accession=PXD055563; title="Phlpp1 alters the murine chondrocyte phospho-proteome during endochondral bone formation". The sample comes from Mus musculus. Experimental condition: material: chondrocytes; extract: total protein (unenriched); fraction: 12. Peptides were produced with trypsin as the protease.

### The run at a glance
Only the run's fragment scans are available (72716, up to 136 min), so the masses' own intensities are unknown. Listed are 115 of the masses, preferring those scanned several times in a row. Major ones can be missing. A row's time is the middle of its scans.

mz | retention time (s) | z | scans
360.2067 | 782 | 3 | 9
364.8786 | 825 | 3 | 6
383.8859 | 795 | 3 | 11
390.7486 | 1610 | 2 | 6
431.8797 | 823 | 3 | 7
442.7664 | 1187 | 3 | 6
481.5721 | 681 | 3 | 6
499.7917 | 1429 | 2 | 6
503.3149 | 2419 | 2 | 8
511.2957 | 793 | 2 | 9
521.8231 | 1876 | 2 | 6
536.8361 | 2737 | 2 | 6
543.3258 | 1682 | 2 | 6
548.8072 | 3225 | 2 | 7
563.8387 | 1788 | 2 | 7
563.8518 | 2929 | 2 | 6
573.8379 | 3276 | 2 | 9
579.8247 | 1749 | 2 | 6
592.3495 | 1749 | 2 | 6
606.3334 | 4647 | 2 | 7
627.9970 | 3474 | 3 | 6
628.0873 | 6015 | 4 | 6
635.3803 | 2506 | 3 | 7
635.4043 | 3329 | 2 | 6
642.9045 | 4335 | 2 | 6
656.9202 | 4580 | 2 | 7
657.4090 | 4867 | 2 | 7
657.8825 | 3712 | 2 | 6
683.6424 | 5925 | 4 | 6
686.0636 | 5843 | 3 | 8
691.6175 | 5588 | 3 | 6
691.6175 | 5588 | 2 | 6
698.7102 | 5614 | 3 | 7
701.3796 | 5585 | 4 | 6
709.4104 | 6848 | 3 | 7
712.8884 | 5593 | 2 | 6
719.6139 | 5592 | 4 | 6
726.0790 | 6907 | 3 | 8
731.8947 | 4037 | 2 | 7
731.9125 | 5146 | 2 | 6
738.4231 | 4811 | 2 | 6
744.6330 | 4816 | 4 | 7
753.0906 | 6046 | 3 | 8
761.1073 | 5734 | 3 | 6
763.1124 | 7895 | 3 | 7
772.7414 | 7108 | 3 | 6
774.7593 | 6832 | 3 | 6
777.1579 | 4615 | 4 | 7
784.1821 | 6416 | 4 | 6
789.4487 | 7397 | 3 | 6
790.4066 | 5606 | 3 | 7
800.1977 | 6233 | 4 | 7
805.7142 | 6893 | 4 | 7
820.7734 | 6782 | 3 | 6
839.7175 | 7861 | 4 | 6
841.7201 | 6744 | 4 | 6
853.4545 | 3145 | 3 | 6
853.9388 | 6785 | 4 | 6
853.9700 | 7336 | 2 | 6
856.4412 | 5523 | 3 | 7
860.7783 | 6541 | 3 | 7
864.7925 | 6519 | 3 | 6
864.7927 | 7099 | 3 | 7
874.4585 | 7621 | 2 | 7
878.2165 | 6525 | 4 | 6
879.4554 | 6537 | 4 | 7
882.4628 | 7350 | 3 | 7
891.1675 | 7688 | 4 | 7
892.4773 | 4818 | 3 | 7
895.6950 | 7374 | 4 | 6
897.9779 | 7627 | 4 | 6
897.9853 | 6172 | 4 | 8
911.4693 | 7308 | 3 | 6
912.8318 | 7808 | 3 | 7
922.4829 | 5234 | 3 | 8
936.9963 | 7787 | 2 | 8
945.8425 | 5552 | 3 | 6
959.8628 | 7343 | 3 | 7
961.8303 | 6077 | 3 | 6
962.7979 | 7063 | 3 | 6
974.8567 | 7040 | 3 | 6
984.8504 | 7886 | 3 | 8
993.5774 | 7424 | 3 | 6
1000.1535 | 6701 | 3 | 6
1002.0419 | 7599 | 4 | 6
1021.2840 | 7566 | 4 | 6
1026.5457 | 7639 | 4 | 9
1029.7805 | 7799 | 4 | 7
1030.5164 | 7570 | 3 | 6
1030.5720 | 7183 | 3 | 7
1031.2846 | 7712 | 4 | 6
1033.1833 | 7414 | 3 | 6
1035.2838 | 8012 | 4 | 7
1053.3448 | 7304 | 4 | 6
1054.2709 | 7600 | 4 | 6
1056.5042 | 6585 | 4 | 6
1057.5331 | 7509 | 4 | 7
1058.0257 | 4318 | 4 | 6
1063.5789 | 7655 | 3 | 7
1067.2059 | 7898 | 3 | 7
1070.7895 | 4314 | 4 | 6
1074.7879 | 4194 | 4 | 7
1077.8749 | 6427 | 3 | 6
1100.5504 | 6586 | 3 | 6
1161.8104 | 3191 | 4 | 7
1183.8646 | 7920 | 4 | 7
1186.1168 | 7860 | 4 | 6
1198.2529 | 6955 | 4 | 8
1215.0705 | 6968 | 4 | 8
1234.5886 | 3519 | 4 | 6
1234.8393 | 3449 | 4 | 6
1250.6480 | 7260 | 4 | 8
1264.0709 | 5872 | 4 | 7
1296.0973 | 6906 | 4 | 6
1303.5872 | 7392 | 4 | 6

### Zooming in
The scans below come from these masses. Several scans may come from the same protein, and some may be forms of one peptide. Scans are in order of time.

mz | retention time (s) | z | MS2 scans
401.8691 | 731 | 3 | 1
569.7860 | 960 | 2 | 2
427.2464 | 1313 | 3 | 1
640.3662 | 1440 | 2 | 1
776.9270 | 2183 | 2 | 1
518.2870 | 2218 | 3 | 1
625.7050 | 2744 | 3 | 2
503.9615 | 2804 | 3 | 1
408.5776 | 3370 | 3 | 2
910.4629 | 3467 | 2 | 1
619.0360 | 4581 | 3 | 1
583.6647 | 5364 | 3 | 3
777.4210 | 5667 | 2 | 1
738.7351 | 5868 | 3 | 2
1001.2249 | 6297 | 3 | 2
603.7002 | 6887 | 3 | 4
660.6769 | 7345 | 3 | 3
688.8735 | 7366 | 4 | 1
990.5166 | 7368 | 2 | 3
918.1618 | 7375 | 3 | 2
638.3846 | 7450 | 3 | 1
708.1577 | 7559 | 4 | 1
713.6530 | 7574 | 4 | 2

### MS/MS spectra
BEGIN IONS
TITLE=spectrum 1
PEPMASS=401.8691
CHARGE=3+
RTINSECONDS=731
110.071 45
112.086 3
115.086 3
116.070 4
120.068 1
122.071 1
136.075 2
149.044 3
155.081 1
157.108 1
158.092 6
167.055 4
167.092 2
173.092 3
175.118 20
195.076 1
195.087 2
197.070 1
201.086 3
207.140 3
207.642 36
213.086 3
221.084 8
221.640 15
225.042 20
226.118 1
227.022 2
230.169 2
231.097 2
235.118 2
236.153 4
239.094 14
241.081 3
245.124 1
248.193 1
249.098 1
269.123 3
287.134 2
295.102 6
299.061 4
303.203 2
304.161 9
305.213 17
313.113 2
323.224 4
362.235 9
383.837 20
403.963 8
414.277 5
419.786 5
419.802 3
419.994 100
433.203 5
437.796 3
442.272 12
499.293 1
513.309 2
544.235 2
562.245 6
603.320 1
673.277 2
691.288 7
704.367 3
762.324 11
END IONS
Suggested sequence: [+304.2071]-HAEEEER (99%)
Source protein: Zinc finger, C3H1-type containing (Zfc3h1, B2RT41)
Ions assigned: Imm-H at 110.071, Imm-R-NH3 at 112.086, y1-H2O at 157.108, y1-NH3 at 158.092, y1 at 175.118, b1^2 at 221.640, y2-NH3 at 287.134, y2 at 304.161, whole tag at 305.213, a1 at 414.277, y3 at 433.203, b1 at 442.272, b2 at 513.309, y4-H2O at 544.235, y4 at 562.245, y5-H2O at 673.277, y5 at 691.288, y6 at 762.324

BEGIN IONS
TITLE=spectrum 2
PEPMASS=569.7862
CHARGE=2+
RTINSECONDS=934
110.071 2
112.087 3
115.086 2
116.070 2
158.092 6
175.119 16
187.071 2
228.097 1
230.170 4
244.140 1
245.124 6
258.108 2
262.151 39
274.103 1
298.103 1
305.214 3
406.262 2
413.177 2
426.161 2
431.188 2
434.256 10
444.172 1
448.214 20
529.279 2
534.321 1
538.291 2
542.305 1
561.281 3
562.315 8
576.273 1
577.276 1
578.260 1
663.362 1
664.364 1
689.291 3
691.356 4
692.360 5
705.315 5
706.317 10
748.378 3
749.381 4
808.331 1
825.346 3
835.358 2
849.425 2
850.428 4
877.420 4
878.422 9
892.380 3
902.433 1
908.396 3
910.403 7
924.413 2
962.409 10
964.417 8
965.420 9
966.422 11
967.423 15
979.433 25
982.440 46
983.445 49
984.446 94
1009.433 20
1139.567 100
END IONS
Suggested sequence: [+304.2071]-Q[+0.9840]QEGESR (99%)
Source protein: L-lactate dehydrogenase A chain (Ldha, P06151) (or a close relative)
Ions assigned: Imm-R-NH3 at 112.087, y1-NH3 at 158.092, y1 at 175.119, y2-H2O at 244.140, y2-NH3 at 245.124, y2 at 262.151, int(GES) at 274.103, whole tag at 305.214, a1 at 406.262, y4-NH3 at 431.188, b1 at 434.256, int(QEGE) at 444.172, y4 at 448.214, a2 at 534.321, b2 at 562.315, a3 at 663.362, b3 at 691.356, y6 at 705.315, b4 at 748.378, a5 at 849.425, b5 at 877.420

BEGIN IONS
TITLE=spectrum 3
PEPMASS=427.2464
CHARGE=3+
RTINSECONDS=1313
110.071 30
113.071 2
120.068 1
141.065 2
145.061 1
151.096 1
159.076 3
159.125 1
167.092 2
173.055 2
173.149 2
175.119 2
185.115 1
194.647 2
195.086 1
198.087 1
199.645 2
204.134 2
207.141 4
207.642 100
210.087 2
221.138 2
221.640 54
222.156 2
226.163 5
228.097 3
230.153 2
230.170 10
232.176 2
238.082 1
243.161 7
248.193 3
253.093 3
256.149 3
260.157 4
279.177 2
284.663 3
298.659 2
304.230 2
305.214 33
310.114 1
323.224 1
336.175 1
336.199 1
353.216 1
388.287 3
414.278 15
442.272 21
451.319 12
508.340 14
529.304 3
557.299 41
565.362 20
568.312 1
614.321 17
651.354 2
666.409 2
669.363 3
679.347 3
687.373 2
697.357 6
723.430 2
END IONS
Suggested sequence: [+304.2071]-HGGTDGK[+304.2071] (55%) / other (45%)
Source protein: Truncated profilaggrin/filaggrin flaky tail mutant form (Flg, C1KG51), a common contaminant, if the peptide is right
Ions assigned: Imm-H at 110.071, b1^2 at 221.640, y1^2 at 226.163, whole tag at 305.214, a1 at 414.278, b1 at 442.272, y1 at 451.319, y2 at 508.340

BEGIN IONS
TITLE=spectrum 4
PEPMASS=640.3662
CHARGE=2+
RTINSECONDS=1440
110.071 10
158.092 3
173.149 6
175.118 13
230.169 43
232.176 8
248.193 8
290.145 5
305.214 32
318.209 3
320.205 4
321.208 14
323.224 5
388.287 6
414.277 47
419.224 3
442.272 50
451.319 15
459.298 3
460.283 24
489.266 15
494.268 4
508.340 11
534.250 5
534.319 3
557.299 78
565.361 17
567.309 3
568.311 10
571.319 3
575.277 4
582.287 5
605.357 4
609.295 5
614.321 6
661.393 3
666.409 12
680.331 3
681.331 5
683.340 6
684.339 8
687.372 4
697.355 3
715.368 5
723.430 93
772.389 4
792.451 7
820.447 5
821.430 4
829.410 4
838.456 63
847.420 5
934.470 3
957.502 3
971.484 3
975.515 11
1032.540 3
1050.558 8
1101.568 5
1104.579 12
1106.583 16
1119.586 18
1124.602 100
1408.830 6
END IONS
Suggested sequence: [+304.2071]-HGGTDGK[+304.2071] (50%) / other (50%)
Source protein: Truncated profilaggrin/filaggrin flaky tail mutant form (Flg, C1KG51), a common contaminant, if the peptide is right
Ions assigned: Imm-H at 110.071, whole tag at 305.214, a1 at 414.277, b1 at 442.272, y1 at 451.319, y2 at 508.340, y3-H2O at 605.357, b5 at 772.389, y6-H2O at 820.447, y6-NH3 at 821.430, b6 at 829.410, y6 at 838.456

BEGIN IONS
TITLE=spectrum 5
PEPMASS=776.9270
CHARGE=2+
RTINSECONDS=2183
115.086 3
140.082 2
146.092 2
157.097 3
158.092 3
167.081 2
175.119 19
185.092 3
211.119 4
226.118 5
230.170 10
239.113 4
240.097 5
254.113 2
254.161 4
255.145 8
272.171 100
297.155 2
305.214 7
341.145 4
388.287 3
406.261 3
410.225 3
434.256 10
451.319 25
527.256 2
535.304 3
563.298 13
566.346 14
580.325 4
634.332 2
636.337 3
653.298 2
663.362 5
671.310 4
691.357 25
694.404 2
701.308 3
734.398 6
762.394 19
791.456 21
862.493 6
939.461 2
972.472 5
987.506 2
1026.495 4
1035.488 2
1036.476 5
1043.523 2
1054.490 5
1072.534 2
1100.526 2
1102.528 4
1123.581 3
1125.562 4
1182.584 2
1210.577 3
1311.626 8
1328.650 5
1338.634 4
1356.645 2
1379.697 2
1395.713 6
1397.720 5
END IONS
Suggested sequence: [+304.2071]-EEQAPQN[+0.9840]K[+304.2071] (99%)
Source protein: L-lactate dehydrogenase A chain (Ldha, P06151)
Ions assigned: int(QAP) at 297.155, whole tag at 305.214, int(PQN[+0.9840]) at 341.145, a1 at 406.261, b1 at 434.256, y1 at 451.319, a2 at 535.304, b2 at 563.298, y2 at 566.346, a3 at 663.362, b3 at 691.357, y3 at 694.404, a4 at 734.398, b4 at 762.394, y4 at 791.456, y5 at 862.493, b6 at 987.506, b7 at 1102.528

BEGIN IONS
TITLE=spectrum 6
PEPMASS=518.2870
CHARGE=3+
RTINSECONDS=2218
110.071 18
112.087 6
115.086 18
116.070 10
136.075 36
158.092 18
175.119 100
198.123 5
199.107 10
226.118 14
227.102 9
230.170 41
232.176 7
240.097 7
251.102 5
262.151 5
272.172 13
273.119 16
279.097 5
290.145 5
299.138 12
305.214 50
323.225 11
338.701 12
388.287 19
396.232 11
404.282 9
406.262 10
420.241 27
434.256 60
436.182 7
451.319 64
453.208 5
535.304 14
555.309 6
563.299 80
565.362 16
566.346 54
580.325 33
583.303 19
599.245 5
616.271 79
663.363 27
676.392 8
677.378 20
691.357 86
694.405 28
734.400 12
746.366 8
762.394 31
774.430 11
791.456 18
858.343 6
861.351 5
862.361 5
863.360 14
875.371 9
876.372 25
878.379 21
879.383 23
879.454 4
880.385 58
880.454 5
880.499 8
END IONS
The same neutral mass as scan 5, at another charge. The peaks in common include that scan's b1, b2, b3, b4, y1, y2, y3 and y4.
Suggested sequence: [+304.2071]-EEQAPQN[+0.9840]K[+304.2071] (98%)
Source protein: L-lactate dehydrogenase A chain (Ldha, P06151)
Ions assigned: whole tag at 305.214, y4^2 at 396.232, a1 at 406.262, b1 at 434.256, y1 at 451.319, a2 at 535.304, b2 at 563.299, y2 at 566.346, a3 at 663.363, y3-H2O at 676.392, y3-NH3 at 677.378, b3 at 691.357, y3 at 694.405, a4 at 734.400, b4 at 762.394, y4-NH3 at 774.430, y4 at 791.456

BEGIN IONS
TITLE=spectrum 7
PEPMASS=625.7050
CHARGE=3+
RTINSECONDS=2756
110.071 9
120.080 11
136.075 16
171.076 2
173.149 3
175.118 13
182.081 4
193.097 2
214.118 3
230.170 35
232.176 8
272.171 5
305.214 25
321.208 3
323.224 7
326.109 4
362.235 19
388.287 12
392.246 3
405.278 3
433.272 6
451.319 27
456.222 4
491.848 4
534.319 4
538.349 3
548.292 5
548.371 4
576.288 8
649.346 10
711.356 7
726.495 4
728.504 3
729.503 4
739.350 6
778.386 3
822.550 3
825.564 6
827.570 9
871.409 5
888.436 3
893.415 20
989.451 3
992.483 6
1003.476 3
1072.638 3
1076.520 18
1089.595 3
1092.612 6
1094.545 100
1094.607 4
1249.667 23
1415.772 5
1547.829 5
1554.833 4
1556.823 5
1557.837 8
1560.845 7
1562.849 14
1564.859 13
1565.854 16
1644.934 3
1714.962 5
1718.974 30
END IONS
Suggested sequence: [+304.2071]-GATDEDVK[+304.2071]K[+304.2071] (99%)
Source protein: DnaJ homolog subfamily B member 4 (Dnajb4, Q9D832)
Ions assigned: whole tag at 305.214, b1 at 362.235, a2 at 405.278, b2 at 433.272, y1 at 451.319, y3^2 at 491.848, b3 at 534.319, b4 at 649.346, b5 at 778.386, b6 at 893.415, b7 at 992.483

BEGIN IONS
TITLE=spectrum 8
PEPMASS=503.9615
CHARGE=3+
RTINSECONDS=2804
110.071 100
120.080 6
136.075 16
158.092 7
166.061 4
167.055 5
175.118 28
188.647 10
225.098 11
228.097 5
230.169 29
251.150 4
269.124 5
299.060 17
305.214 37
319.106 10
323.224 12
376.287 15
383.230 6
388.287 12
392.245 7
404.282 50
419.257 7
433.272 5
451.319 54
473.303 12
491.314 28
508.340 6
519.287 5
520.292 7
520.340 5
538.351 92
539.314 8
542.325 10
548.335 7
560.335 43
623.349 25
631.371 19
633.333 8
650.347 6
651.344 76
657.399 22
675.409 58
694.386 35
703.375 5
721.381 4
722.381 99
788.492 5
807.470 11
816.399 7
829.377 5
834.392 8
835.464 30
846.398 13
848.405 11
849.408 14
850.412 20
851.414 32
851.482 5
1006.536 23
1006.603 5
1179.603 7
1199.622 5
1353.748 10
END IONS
Suggested sequence: [+304.2071]-VSC[+57.0215]AIHSK[+304.2071] (99%)
Source protein: Small ribosomal subunit protein eS26 (Rps26, P62855)
Ions assigned: Imm-H at 110.071, int(HS) at 225.098, int(IH) at 251.150, whole tag at 305.214, int(SC[+57.0215]A) at 319.106, a1 at 376.287, b1 at 404.282, y1 at 451.319, b2-H2O at 473.303, b2 at 491.314, y2-H2O at 520.340, y2 at 538.351, a3 at 623.349, b3-H2O at 633.333, b3 at 651.344, y3-H2O at 657.399, y3 at 675.409, a4 at 694.386, b4 at 722.381, y4 at 788.492, a5 at 807.470, b5 at 835.464

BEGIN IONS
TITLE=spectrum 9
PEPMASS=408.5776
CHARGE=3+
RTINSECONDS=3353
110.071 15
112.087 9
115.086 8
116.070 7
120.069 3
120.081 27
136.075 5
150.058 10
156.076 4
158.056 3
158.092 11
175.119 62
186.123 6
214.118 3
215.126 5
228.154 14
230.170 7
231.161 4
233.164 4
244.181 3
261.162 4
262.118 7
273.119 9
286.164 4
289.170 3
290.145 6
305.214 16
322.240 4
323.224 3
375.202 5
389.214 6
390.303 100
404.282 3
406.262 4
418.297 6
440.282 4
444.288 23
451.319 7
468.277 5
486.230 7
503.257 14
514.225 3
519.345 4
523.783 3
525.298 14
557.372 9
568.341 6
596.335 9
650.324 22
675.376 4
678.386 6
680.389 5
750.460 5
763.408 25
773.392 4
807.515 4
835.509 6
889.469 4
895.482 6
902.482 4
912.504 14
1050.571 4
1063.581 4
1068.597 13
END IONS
Suggested sequence: [+304.2071]-RLFNVDR (99%)
Source protein: Proteasome subunit alpha type-3 (Psma3, O70435)
Ions assigned: Imm-R-NH3 at 112.087, Imm-F at 120.081, y1-NH3 at 158.092, y1 at 175.119, b1^2 at 231.161, y2-NH3 at 273.119, y2 at 290.145, whole tag at 305.214, int(LFN) at 375.202, y3 at 389.214, y4-NH3 at 486.230, y4 at 503.257, b2-NH3 at 557.372, y5 at 650.324, y6 at 763.408, a4 at 807.515, b4 at 835.509

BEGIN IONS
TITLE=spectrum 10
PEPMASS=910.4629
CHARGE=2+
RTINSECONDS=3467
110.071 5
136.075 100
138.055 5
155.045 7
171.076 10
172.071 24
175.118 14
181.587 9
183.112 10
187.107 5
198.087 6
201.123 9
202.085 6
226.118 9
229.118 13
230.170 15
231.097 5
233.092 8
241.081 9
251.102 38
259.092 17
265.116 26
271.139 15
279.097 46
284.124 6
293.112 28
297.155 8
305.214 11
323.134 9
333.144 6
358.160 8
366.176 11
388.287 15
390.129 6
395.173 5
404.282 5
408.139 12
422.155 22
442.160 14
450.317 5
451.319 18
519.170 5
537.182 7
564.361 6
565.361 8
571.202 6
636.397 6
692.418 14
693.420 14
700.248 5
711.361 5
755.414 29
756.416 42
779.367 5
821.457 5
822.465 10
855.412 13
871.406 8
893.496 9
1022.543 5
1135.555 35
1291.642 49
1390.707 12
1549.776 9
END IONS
Suggested sequence: no reliable match

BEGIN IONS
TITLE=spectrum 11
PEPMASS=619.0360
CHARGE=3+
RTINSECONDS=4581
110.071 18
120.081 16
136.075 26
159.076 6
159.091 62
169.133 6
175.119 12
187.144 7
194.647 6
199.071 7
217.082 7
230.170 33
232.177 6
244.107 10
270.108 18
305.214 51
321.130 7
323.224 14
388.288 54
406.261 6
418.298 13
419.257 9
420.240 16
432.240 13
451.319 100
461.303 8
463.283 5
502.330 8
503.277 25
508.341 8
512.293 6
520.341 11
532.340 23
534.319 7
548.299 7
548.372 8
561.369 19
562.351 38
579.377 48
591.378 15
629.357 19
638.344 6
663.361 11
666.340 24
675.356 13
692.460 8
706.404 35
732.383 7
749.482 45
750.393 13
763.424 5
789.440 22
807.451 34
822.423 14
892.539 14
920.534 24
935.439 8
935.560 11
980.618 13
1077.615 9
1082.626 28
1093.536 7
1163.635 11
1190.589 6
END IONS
Suggested sequence: K[+304.2071]SADTLWGIQK[+304.2071] (98%)
Source protein: L-lactate dehydrogenase A chain (Ldha, P06151)
Ions assigned: int(SA) at 159.076, Imm-W at 159.091, int(DT-H2O) at 199.071, int(DT) at 217.082, int(WG) at 244.107, whole tag at 305.214, y1 at 451.319, b2-H2O at 502.330, b2 at 520.341, y2-H2O at 561.369, y2-NH3 at 562.351, y2 at 579.377, b3 at 591.378, y3 at 692.460, b4 at 706.404, y4 at 749.482, b5-H2O at 789.440, b5 at 807.451, a6 at 892.539, b6 at 920.534, y5 at 935.560, b8 at 1163.635

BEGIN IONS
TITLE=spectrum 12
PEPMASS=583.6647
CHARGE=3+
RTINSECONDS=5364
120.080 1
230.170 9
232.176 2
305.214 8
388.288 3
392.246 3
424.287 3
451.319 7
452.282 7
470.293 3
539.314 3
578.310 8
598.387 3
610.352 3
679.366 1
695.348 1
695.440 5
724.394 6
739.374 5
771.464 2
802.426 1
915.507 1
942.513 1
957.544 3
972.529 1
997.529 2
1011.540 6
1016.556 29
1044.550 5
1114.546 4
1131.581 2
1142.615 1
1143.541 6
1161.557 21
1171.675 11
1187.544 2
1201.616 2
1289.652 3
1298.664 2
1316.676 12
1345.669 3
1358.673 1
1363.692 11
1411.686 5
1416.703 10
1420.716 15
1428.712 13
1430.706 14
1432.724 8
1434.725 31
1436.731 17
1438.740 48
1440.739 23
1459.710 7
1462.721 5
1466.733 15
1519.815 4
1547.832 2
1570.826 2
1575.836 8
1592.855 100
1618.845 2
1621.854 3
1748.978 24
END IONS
Suggested sequence: unidentified

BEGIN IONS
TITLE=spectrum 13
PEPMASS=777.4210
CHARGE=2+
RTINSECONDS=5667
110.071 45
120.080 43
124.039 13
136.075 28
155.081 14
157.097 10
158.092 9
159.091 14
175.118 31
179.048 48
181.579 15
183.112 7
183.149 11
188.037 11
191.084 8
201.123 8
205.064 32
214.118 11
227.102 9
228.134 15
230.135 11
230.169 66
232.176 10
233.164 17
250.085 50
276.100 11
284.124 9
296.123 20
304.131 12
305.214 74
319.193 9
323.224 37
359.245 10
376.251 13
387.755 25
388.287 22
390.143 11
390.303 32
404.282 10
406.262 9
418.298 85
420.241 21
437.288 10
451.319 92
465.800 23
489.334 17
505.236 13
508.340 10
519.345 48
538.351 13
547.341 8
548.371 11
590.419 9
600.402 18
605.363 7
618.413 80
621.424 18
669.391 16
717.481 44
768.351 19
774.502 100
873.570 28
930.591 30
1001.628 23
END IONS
Suggested sequence: [+304.2071]-ITVVGVGAVGM[+15.9949]AC[+57.0215] (99%)
Source protein: L-lactate dehydrogenase A chain (Ldha, P06151)
Ions assigned: y1 at 179.048, int(GVG) at 214.118, int(VGA) at 228.134, y2 at 250.085, int(GM[+15.9949]A) at 276.100, int(VGM[+15.9949]) at 304.131, whole tag at 305.214, y4-CH4SO at 390.143, a1 at 390.303, b1 at 418.298, b2 at 519.345, a3 at 590.419, b3-H2O at 600.402, b3 at 618.413, b4 at 717.481, b5 at 774.502, b6 at 873.570, b7 at 930.591, b8 at 1001.628

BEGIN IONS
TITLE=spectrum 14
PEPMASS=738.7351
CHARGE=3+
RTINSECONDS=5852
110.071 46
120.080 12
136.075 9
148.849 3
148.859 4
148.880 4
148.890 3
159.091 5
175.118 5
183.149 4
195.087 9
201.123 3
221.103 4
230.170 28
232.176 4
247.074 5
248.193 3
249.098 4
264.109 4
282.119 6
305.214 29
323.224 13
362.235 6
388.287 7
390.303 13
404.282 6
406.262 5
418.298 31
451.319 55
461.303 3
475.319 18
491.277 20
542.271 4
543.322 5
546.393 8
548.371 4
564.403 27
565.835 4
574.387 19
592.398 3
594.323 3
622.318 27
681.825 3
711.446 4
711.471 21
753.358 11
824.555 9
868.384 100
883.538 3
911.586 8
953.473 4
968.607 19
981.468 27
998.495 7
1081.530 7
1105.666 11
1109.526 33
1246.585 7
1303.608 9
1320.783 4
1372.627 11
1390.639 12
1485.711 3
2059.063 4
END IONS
Suggested sequence: [+304.2071]-GEMMDLQHGSLFLK[+304.2071] (99%)
Source protein: L-lactate dehydrogenase A chain (Ldha, P06151)
Ions assigned: Imm-H at 110.071, Imm-F at 120.080, int(HG) at 195.087, int(SL) at 201.123, int(MD) at 247.074, int(HGS-H2O) at 264.109, int(HGS) at 282.119, whole tag at 305.214, b1 at 362.235, y1 at 451.319, b2 at 491.277, y2-H2O at 546.393, y2 at 564.403, a3 at 594.323, b3 at 622.318, y3 at 711.471, b4 at 753.358, y4 at 824.555, b5 at 868.384, y5 at 911.586, a6 at 953.473, y6 at 968.607, b6 at 981.468, a7 at 1081.530, y7 at 1105.666, b7 at 1109.526, b8 at 1246.585, b9 at 1303.608, b10-H2O at 1372.627, b10 at 1390.639, b11-H2O at 1485.711

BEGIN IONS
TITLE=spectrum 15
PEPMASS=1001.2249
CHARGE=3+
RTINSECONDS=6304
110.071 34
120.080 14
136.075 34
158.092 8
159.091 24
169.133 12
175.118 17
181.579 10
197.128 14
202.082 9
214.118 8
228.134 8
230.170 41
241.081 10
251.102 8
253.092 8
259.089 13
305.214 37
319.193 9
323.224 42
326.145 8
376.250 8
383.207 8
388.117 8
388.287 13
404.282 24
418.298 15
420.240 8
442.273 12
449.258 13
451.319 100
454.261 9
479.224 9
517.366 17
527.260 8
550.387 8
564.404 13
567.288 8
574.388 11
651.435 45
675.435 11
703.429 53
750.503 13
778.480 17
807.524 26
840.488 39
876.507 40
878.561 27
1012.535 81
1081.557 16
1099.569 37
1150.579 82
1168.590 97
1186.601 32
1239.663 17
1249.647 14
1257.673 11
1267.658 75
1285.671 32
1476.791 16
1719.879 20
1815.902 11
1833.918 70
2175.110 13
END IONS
Suggested sequence: [+304.2071]-VLGEHGDSSVPVWSGVNVAGVSLK[+304.2071] (99%)
Source protein: L-lactate dehydrogenase A chain (Ldha, P06151)
Ions assigned: Imm-H at 110.071, Imm-W at 159.091, int(VP-CO) at 169.133, int(VP) at 197.128, int(VN) at 214.118, int(VAG) at 228.134, whole tag at 305.214, int(PVW) at 383.207, b1 at 404.282, b6^2 at 449.258, y1 at 451.319, b2 at 517.366, int(PVWSG) at 527.260, y2 at 564.404, b3 at 574.388, y3 at 651.435, a4 at 675.435, b4 at 703.429, y4 at 750.503, y5 at 807.524, b5 at 840.488, y6 at 878.561, b7 at 1012.535, b8-H2O at 1081.557, b8 at 1099.569, b9-H2O at 1168.590, b9 at 1186.601, a10 at 1257.673, b10-H2O at 1267.658, b10 at 1285.671

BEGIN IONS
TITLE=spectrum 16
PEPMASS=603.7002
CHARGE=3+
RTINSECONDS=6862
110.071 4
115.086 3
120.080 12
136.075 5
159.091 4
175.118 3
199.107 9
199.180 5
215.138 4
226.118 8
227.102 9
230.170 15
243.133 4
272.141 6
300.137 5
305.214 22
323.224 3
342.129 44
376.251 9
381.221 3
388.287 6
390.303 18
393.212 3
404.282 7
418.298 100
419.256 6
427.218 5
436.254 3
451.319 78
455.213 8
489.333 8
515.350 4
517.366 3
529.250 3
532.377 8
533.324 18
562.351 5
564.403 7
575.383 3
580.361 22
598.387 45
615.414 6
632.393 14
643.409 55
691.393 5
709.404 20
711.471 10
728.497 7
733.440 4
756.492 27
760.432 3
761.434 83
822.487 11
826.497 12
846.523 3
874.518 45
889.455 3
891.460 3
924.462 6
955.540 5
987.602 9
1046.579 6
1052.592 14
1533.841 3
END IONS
Suggested sequence: [+304.2071]-LDVEIILEEK[+304.2071] (99%)
Source protein: mRNA cap guanine-N(7) methyltransferase (Rnmt, Q9D0L8)
Ions assigned: int(EI-CO) at 215.138, int(EI) at 243.133, whole tag at 305.214, a1 at 390.303, b1 at 418.298, y1 at 451.319, b2 at 533.324, y2-H2O at 562.351, y2 at 580.361, b3 at 632.393, y3-H2O at 691.393, y3 at 709.404, a4 at 733.440, b4 at 761.434, y4 at 822.487, a5 at 846.523, b5 at 874.518, b6 at 987.602

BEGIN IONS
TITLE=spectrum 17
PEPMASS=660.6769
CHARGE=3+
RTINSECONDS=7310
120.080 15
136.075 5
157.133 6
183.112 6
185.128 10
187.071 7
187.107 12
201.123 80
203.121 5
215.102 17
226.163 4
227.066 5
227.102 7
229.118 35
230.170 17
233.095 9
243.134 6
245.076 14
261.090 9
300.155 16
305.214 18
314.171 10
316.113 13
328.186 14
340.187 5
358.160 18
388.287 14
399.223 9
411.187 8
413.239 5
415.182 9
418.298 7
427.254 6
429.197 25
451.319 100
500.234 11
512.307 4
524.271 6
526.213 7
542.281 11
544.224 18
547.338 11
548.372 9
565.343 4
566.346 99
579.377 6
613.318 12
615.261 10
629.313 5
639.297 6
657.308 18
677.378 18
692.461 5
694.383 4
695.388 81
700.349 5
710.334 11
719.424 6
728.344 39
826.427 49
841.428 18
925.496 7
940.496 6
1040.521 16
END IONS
Suggested sequence: DLADELALVDVMEDK[+304.2071] (99%)
Source protein: L-lactate dehydrogenase A chain (Ldha, P06151)
Ions assigned: int(LA-CO) at 157.133, int(LA) at 185.128, int(AD) at 187.071, int(VD-CO) at 187.107, a2 at 201.123, int(VD) at 215.102, y1^2 at 226.163, int(DE-H2O) at 227.066, b2 at 229.118, int(ME-CO) at 233.095, int(EL) at 243.134, int(DE) at 245.076, int(ME) at 261.090, b3 at 300.155, whole tag at 305.214, int(ELA) at 314.171, int(ADE) at 316.113, int(LVD) at 328.186, int(DEL) at 358.160, int(ALVD) at 399.223, b4 at 415.182, int(ELAL) at 427.254, int(LADE) at 429.197, y1 at 451.319, b5-H2O at 526.213, b5 at 544.224, y2 at 566.346, a6 at 629.313, b6-H2O at 639.297, b6 at 657.308, y3-H2O at 677.378, y3 at 695.388, a7 at 700.349, b7-H2O at 710.334, b7 at 728.344, y4 at 826.427, b8 at 841.428, y5 at 925.496, b9 at 940.496, y6 at 1040.521

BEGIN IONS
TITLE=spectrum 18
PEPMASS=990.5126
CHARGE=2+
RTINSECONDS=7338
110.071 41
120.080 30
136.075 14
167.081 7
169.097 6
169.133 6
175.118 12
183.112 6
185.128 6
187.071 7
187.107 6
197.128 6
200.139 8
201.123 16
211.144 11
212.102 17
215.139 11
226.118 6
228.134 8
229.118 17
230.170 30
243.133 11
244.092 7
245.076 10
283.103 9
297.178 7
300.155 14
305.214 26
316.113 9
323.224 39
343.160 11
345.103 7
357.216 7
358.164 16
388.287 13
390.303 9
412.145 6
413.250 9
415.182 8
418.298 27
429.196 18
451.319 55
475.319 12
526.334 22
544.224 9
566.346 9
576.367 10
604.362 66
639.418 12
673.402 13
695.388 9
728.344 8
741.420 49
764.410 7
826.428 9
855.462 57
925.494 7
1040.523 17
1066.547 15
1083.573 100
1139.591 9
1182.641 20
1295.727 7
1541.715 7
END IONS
Same neutral mass as scan 17, in a different charge state and at about the same time. Shared peaks include scan 17's b5, b7, y1, y2, y3, y4, y5 and y6.
Suggested sequence: DLADELALVDVMEDK[+304.2071] (99%)
Source protein: L-lactate dehydrogenase A chain (Ldha, P06151)
Ions assigned: a2 at 201.123, b2 at 229.118, b3 at 300.155, whole tag at 305.214, b4 at 415.182, y1 at 451.319, b5 at 544.224, y2 at 566.346, y3 at 695.388, b7 at 728.344, y4 at 826.428, y5 at 925.494, y6 at 1040.523, y7 at 1139.591

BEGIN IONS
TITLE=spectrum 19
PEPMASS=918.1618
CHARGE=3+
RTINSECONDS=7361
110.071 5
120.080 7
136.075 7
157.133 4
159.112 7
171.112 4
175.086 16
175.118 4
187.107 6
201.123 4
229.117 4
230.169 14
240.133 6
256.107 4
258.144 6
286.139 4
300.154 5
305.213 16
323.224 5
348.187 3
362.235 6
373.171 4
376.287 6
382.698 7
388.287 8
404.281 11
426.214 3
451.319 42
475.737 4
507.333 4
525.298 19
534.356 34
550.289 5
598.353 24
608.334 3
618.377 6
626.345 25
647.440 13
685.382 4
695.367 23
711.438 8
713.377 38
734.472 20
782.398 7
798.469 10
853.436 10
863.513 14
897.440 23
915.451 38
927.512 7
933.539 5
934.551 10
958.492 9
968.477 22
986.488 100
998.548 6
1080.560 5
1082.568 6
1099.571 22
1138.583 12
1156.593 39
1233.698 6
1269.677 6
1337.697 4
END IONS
Suggested sequence: [+304.2071]-GYTSW[+15.9949]AIGLSVADLAESIM[+15.9949]K[+304.2071] (90%)
Source protein: L-lactate dehydrogenase A chain (Ldha, P06151)
Ions assigned: Imm-Y at 136.075, int(SV-CO) at 159.112, int(IG) at 171.112, int(SV) at 187.107, int(LS) at 201.123, int(DL) at 229.117, int(GLS-H2O) at 240.133, int(GLS) at 258.144, int(VAD) at 286.139, int(ADL) at 300.154, whole tag at 305.213, b1 at 362.235, int(SVAD) at 373.171, y1 at 451.319, b2 at 525.298, y2-CH4SO at 534.356, y2 at 598.353, b3-H2O at 608.334, b3 at 626.345, y3-CH4SO at 647.440, a4 at 685.382, b4-H2O at 695.367, y3 at 711.438, b4 at 713.377, y4-CH4SO at 734.472, y4 at 798.469, y5-CH4SO at 863.513, b5-H2O at 897.440, b5 at 915.451, y5 at 927.512, y6-CH4SO at 934.551, a6 at 958.492, b6-H2O at 968.477, b6 at 986.488, y6 at 998.548, b7 at 1099.571, b8-H2O at 1138.583, b8 at 1156.593, y9-CH4SO at 1233.698, b9 at 1269.677

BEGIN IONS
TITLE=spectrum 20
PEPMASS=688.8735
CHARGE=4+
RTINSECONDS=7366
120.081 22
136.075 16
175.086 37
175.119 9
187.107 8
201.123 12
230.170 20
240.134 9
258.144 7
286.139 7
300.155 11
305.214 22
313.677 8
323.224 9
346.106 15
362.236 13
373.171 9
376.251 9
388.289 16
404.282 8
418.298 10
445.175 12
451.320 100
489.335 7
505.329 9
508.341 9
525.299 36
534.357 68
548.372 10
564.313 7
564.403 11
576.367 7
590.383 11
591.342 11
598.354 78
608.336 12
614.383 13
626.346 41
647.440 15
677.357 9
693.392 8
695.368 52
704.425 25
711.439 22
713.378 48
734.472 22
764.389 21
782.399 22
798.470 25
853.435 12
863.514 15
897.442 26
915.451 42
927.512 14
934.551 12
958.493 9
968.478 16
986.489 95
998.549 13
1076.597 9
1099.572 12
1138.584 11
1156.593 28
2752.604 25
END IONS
Same neutral mass as scan 19, at another charge and at about the same time. Recurring here: scan 19's b7, b8, y1, y2, y3, y4, y5 and y6.
Suggested sequence: [+304.2071]-GYTSW[+15.9949]AIGLSVADLAESIM[+15.9949]K[+304.2071] (90%)
Source protein: L-lactate dehydrogenase A chain (Ldha, P06151)
Ions assigned: Imm-Y at 136.075, int(SV) at 187.107, int(LS) at 201.123, int(GLS-H2O) at 240.134, int(GLS) at 258.144, int(VAD) at 286.139, int(ADL) at 300.155, whole tag at 305.214, b1 at 362.236, int(SVAD) at 373.171, y1 at 451.320, b2 at 525.299, y2-CH4SO at 534.357, y2 at 598.354, b3-H2O at 608.336, b3 at 626.346, y3-CH4SO at 647.440, b4-H2O at 695.368, y3 at 711.439, b4 at 713.378, y4-CH4SO at 734.472, y4 at 798.470, y5-CH4SO at 863.514, b5-H2O at 897.442, b5 at 915.451, y5 at 927.512, y6-CH4SO at 934.551, a6 at 958.493, b6-H2O at 968.478, b6 at 986.489, y6 at 998.549, b7 at 1099.572, b8-H2O at 1138.584, b8 at 1156.593

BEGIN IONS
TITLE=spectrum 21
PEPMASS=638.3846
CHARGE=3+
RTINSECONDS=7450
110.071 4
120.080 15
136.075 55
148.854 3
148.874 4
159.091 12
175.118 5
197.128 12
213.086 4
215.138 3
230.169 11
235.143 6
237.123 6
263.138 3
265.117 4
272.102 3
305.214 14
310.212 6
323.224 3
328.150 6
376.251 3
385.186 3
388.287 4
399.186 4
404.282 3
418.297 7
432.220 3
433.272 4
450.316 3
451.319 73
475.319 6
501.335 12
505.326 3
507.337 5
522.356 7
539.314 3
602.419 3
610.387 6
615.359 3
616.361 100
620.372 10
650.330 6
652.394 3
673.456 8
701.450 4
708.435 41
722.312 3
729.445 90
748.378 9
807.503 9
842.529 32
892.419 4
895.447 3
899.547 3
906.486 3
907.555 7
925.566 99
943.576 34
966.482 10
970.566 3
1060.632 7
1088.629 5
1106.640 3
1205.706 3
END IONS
Suggested sequence: [+304.2071]-PVDILTYVAWK[+304.2071] (98%)
Source protein: L-lactate dehydrogenase A chain (Ldha, P06151)
Ions assigned: Imm-Y at 136.075, Imm-W at 159.091, int(LT-H2O) at 197.128, int(LT) at 215.138, int(YV-CO) at 235.143, int(TY-CO) at 237.123, int(YV) at 263.138, int(TY) at 265.117, whole tag at 305.214, y1 at 451.319, b2 at 501.335, b3 at 616.361, y2-NH3 at 620.372, a4 at 701.450, y3 at 708.435, b4 at 729.445, y4 at 807.503, b5 at 842.529, b6-H2O at 925.566, b6 at 943.576, y5 at 970.566, b7-H2O at 1088.629, b7 at 1106.640, b8 at 1205.706

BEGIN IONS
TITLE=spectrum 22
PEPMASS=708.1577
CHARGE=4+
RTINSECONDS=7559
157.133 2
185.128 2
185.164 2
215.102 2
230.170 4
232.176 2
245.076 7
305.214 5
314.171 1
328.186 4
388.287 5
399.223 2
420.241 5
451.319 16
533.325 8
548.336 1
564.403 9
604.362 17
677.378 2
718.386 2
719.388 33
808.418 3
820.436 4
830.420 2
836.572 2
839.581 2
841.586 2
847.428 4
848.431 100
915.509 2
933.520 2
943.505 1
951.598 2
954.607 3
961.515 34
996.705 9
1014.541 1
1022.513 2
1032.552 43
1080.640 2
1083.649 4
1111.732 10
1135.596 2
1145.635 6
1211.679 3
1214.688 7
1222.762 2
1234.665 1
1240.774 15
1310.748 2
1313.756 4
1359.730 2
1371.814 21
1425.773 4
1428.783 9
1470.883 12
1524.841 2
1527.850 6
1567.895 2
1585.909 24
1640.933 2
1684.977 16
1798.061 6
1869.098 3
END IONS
Suggested sequence: [+304.2071]-DLADELALVDVMEDK[+304.2071]LK[+304.2071] (99%)
Source protein: L-lactate dehydrogenase A chain (Ldha, P06151)
Ions assigned: int(LA-CO) at 157.133, int(LA) at 185.128, int(VD) at 215.102, int(DE) at 245.076, whole tag at 305.214, int(ELA) at 314.171, int(LVD) at 328.186, int(ALVD) at 399.223, b1 at 420.241, y1 at 451.319, b2 at 533.325, int(DK[+304.2071]) at 548.336, y2 at 564.403, b3 at 604.362, int(EDK[+304.2071]) at 677.378, b4 at 719.388, int(MEDK[+304.2071]) at 808.418, a5 at 820.436, b5-H2O at 830.420, b5 at 848.431, a6 at 933.520, b6-H2O at 943.505, b6 at 961.515, y3 at 996.705, b7-H2O at 1014.541, b7 at 1032.552, y4 at 1111.732, b8 at 1145.635, y5-H2O at 1222.762, y5 at 1240.774, b10 at 1359.730, y6 at 1371.814, y7 at 1470.883, y8-H2O at 1567.895, y8 at 1585.909, y9 at 1684.977, y10 at 1798.061, y11 at 1869.098

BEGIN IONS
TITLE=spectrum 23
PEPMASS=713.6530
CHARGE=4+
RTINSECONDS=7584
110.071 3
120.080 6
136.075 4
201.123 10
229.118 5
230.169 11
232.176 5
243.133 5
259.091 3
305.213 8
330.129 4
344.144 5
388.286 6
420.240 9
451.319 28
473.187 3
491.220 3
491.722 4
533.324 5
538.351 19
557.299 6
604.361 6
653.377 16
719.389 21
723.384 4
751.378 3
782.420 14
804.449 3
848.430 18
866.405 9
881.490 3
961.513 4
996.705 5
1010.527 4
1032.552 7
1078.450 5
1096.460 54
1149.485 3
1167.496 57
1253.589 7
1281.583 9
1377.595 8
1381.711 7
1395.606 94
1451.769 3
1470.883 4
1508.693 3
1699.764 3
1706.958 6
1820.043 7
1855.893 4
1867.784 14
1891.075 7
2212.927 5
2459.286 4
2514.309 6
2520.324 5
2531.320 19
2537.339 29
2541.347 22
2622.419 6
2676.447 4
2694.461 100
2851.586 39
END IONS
Relative to scan 22, the neutral mass is about 21.98 Da heavier. Shared peaks include that scan's b3, b4, b5, b6, b7, y1, y3 and y7. Moved by the same mass: scan 22's b10 to 1381.711, y9 to 1706.958, y10 to 1820.043, y11 to 1891.075.
Suggested sequence: [+304.2071]-DLADELALVDVMEDK[+304.2071]LK[+304.2071] with a sodium ion in place of a proton (+21.982 Da) (unlocalised) (90%)
Source protein: L-lactate dehydrogenase A chain (Ldha, P06151)
Ions assigned: whole tag at 305.213, b1 at 420.240, y1 at 451.319, b2 at 533.324, b3 at 604.361, b4 at 719.389, y8^2 at 804.449, b5 at 848.430, b6 at 961.513, y3 at 996.705, b7 at 1032.552, b10 at 1381.711, y7 at 1470.883, y9 at 1706.958, y10 at 1820.043, b14 at 1855.893, y11 at 1891.075, prec at 2851.586

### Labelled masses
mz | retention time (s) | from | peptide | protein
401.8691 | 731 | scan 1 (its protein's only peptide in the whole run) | [+304.2071]-HAEEEER | Zfc3h1 (rests on one peptide)
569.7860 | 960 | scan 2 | [+304.2071]-Q[+0.9840]QEGESR | Ldha (or a close relative)
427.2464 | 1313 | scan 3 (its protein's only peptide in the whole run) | [+304.2071]-HGGTDGK[+304.2071] (uncertain) | Flg, a contaminant, if the peptide is right (rests on one peptide)
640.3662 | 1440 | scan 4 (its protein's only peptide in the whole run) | [+304.2071]-HGGTDGK[+304.2071] (uncertain) | Flg, a contaminant, if the peptide is right (rests on one peptide)
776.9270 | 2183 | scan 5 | [+304.2071]-EEQAPQN[+0.9840]K[+304.2071] | Ldha
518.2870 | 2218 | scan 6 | [+304.2071]-EEQAPQN[+0.9840]K[+304.2071] | Ldha
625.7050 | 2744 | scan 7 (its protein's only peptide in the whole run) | [+304.2071]-GATDEDVK[+304.2071]K[+304.2071] | Dnajb4 (rests on one peptide)
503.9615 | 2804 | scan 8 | [+304.2071]-VSC[+57.0215]AIHSK[+304.2071] | Rps26
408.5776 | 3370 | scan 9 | [+304.2071]-RLFNVDR | Psma3
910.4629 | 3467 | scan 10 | unlabelled | -
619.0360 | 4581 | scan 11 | K[+304.2071]SADTLWGIQK[+304.2071] | Ldha
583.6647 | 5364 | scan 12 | unlabelled | -
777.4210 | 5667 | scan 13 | [+304.2071]-ITVVGVGAVGM[+15.9949]AC[+57.0215] | Ldha
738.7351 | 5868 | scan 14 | [+304.2071]-GEMMDLQHGSLFLK[+304.2071] | Ldha
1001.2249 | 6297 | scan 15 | [+304.2071]-VLGEHGDSSVPVWSGVNVAGVSLK[+304.2071] | Ldha
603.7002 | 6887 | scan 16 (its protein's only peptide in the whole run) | [+304.2071]-LDVEIILEEK[+304.2071] | Rnmt (rests on one peptide)
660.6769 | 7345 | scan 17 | DLADELALVDVMEDK[+304.2071] | Ldha
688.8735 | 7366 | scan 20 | [+304.2071]-GYTSW[+15.9949]AIGLSVADLAESIM[+15.9949]K[+304.2071] | Ldha
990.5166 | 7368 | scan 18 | DLADELALVDVMEDK[+304.2071] | Ldha
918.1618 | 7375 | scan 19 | [+304.2071]-GYTSW[+15.9949]AIGLSVADLAESIM[+15.9949]K[+304.2071] | Ldha
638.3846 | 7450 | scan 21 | [+304.2071]-PVDILTYVAWK[+304.2071] | Ldha
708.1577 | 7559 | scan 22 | [+304.2071]-DLADELALVDVMEDK[+304.2071]LK[+304.2071] | Ldha
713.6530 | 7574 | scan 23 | [+304.2071]-DLADELALVDVMEDK[+304.2071]LK[+304.2071] plus a sodium ion in place of a proton (+21.982 Da), site not determined | Ldha

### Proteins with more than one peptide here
- Scans 2, 5, 6, 11, 13, 14, 15, 17, 18, 19, 20, 21, 22 and 23: 10 peptides of L-lactate dehydrogenase A chain (Ldha, P06151). These scans cover residues 15-35, 43-73, 100-106, 139-149, 189-212, 246-265 and 318-328 of its 332 residues. 1 of the peptides could also come from a close relative.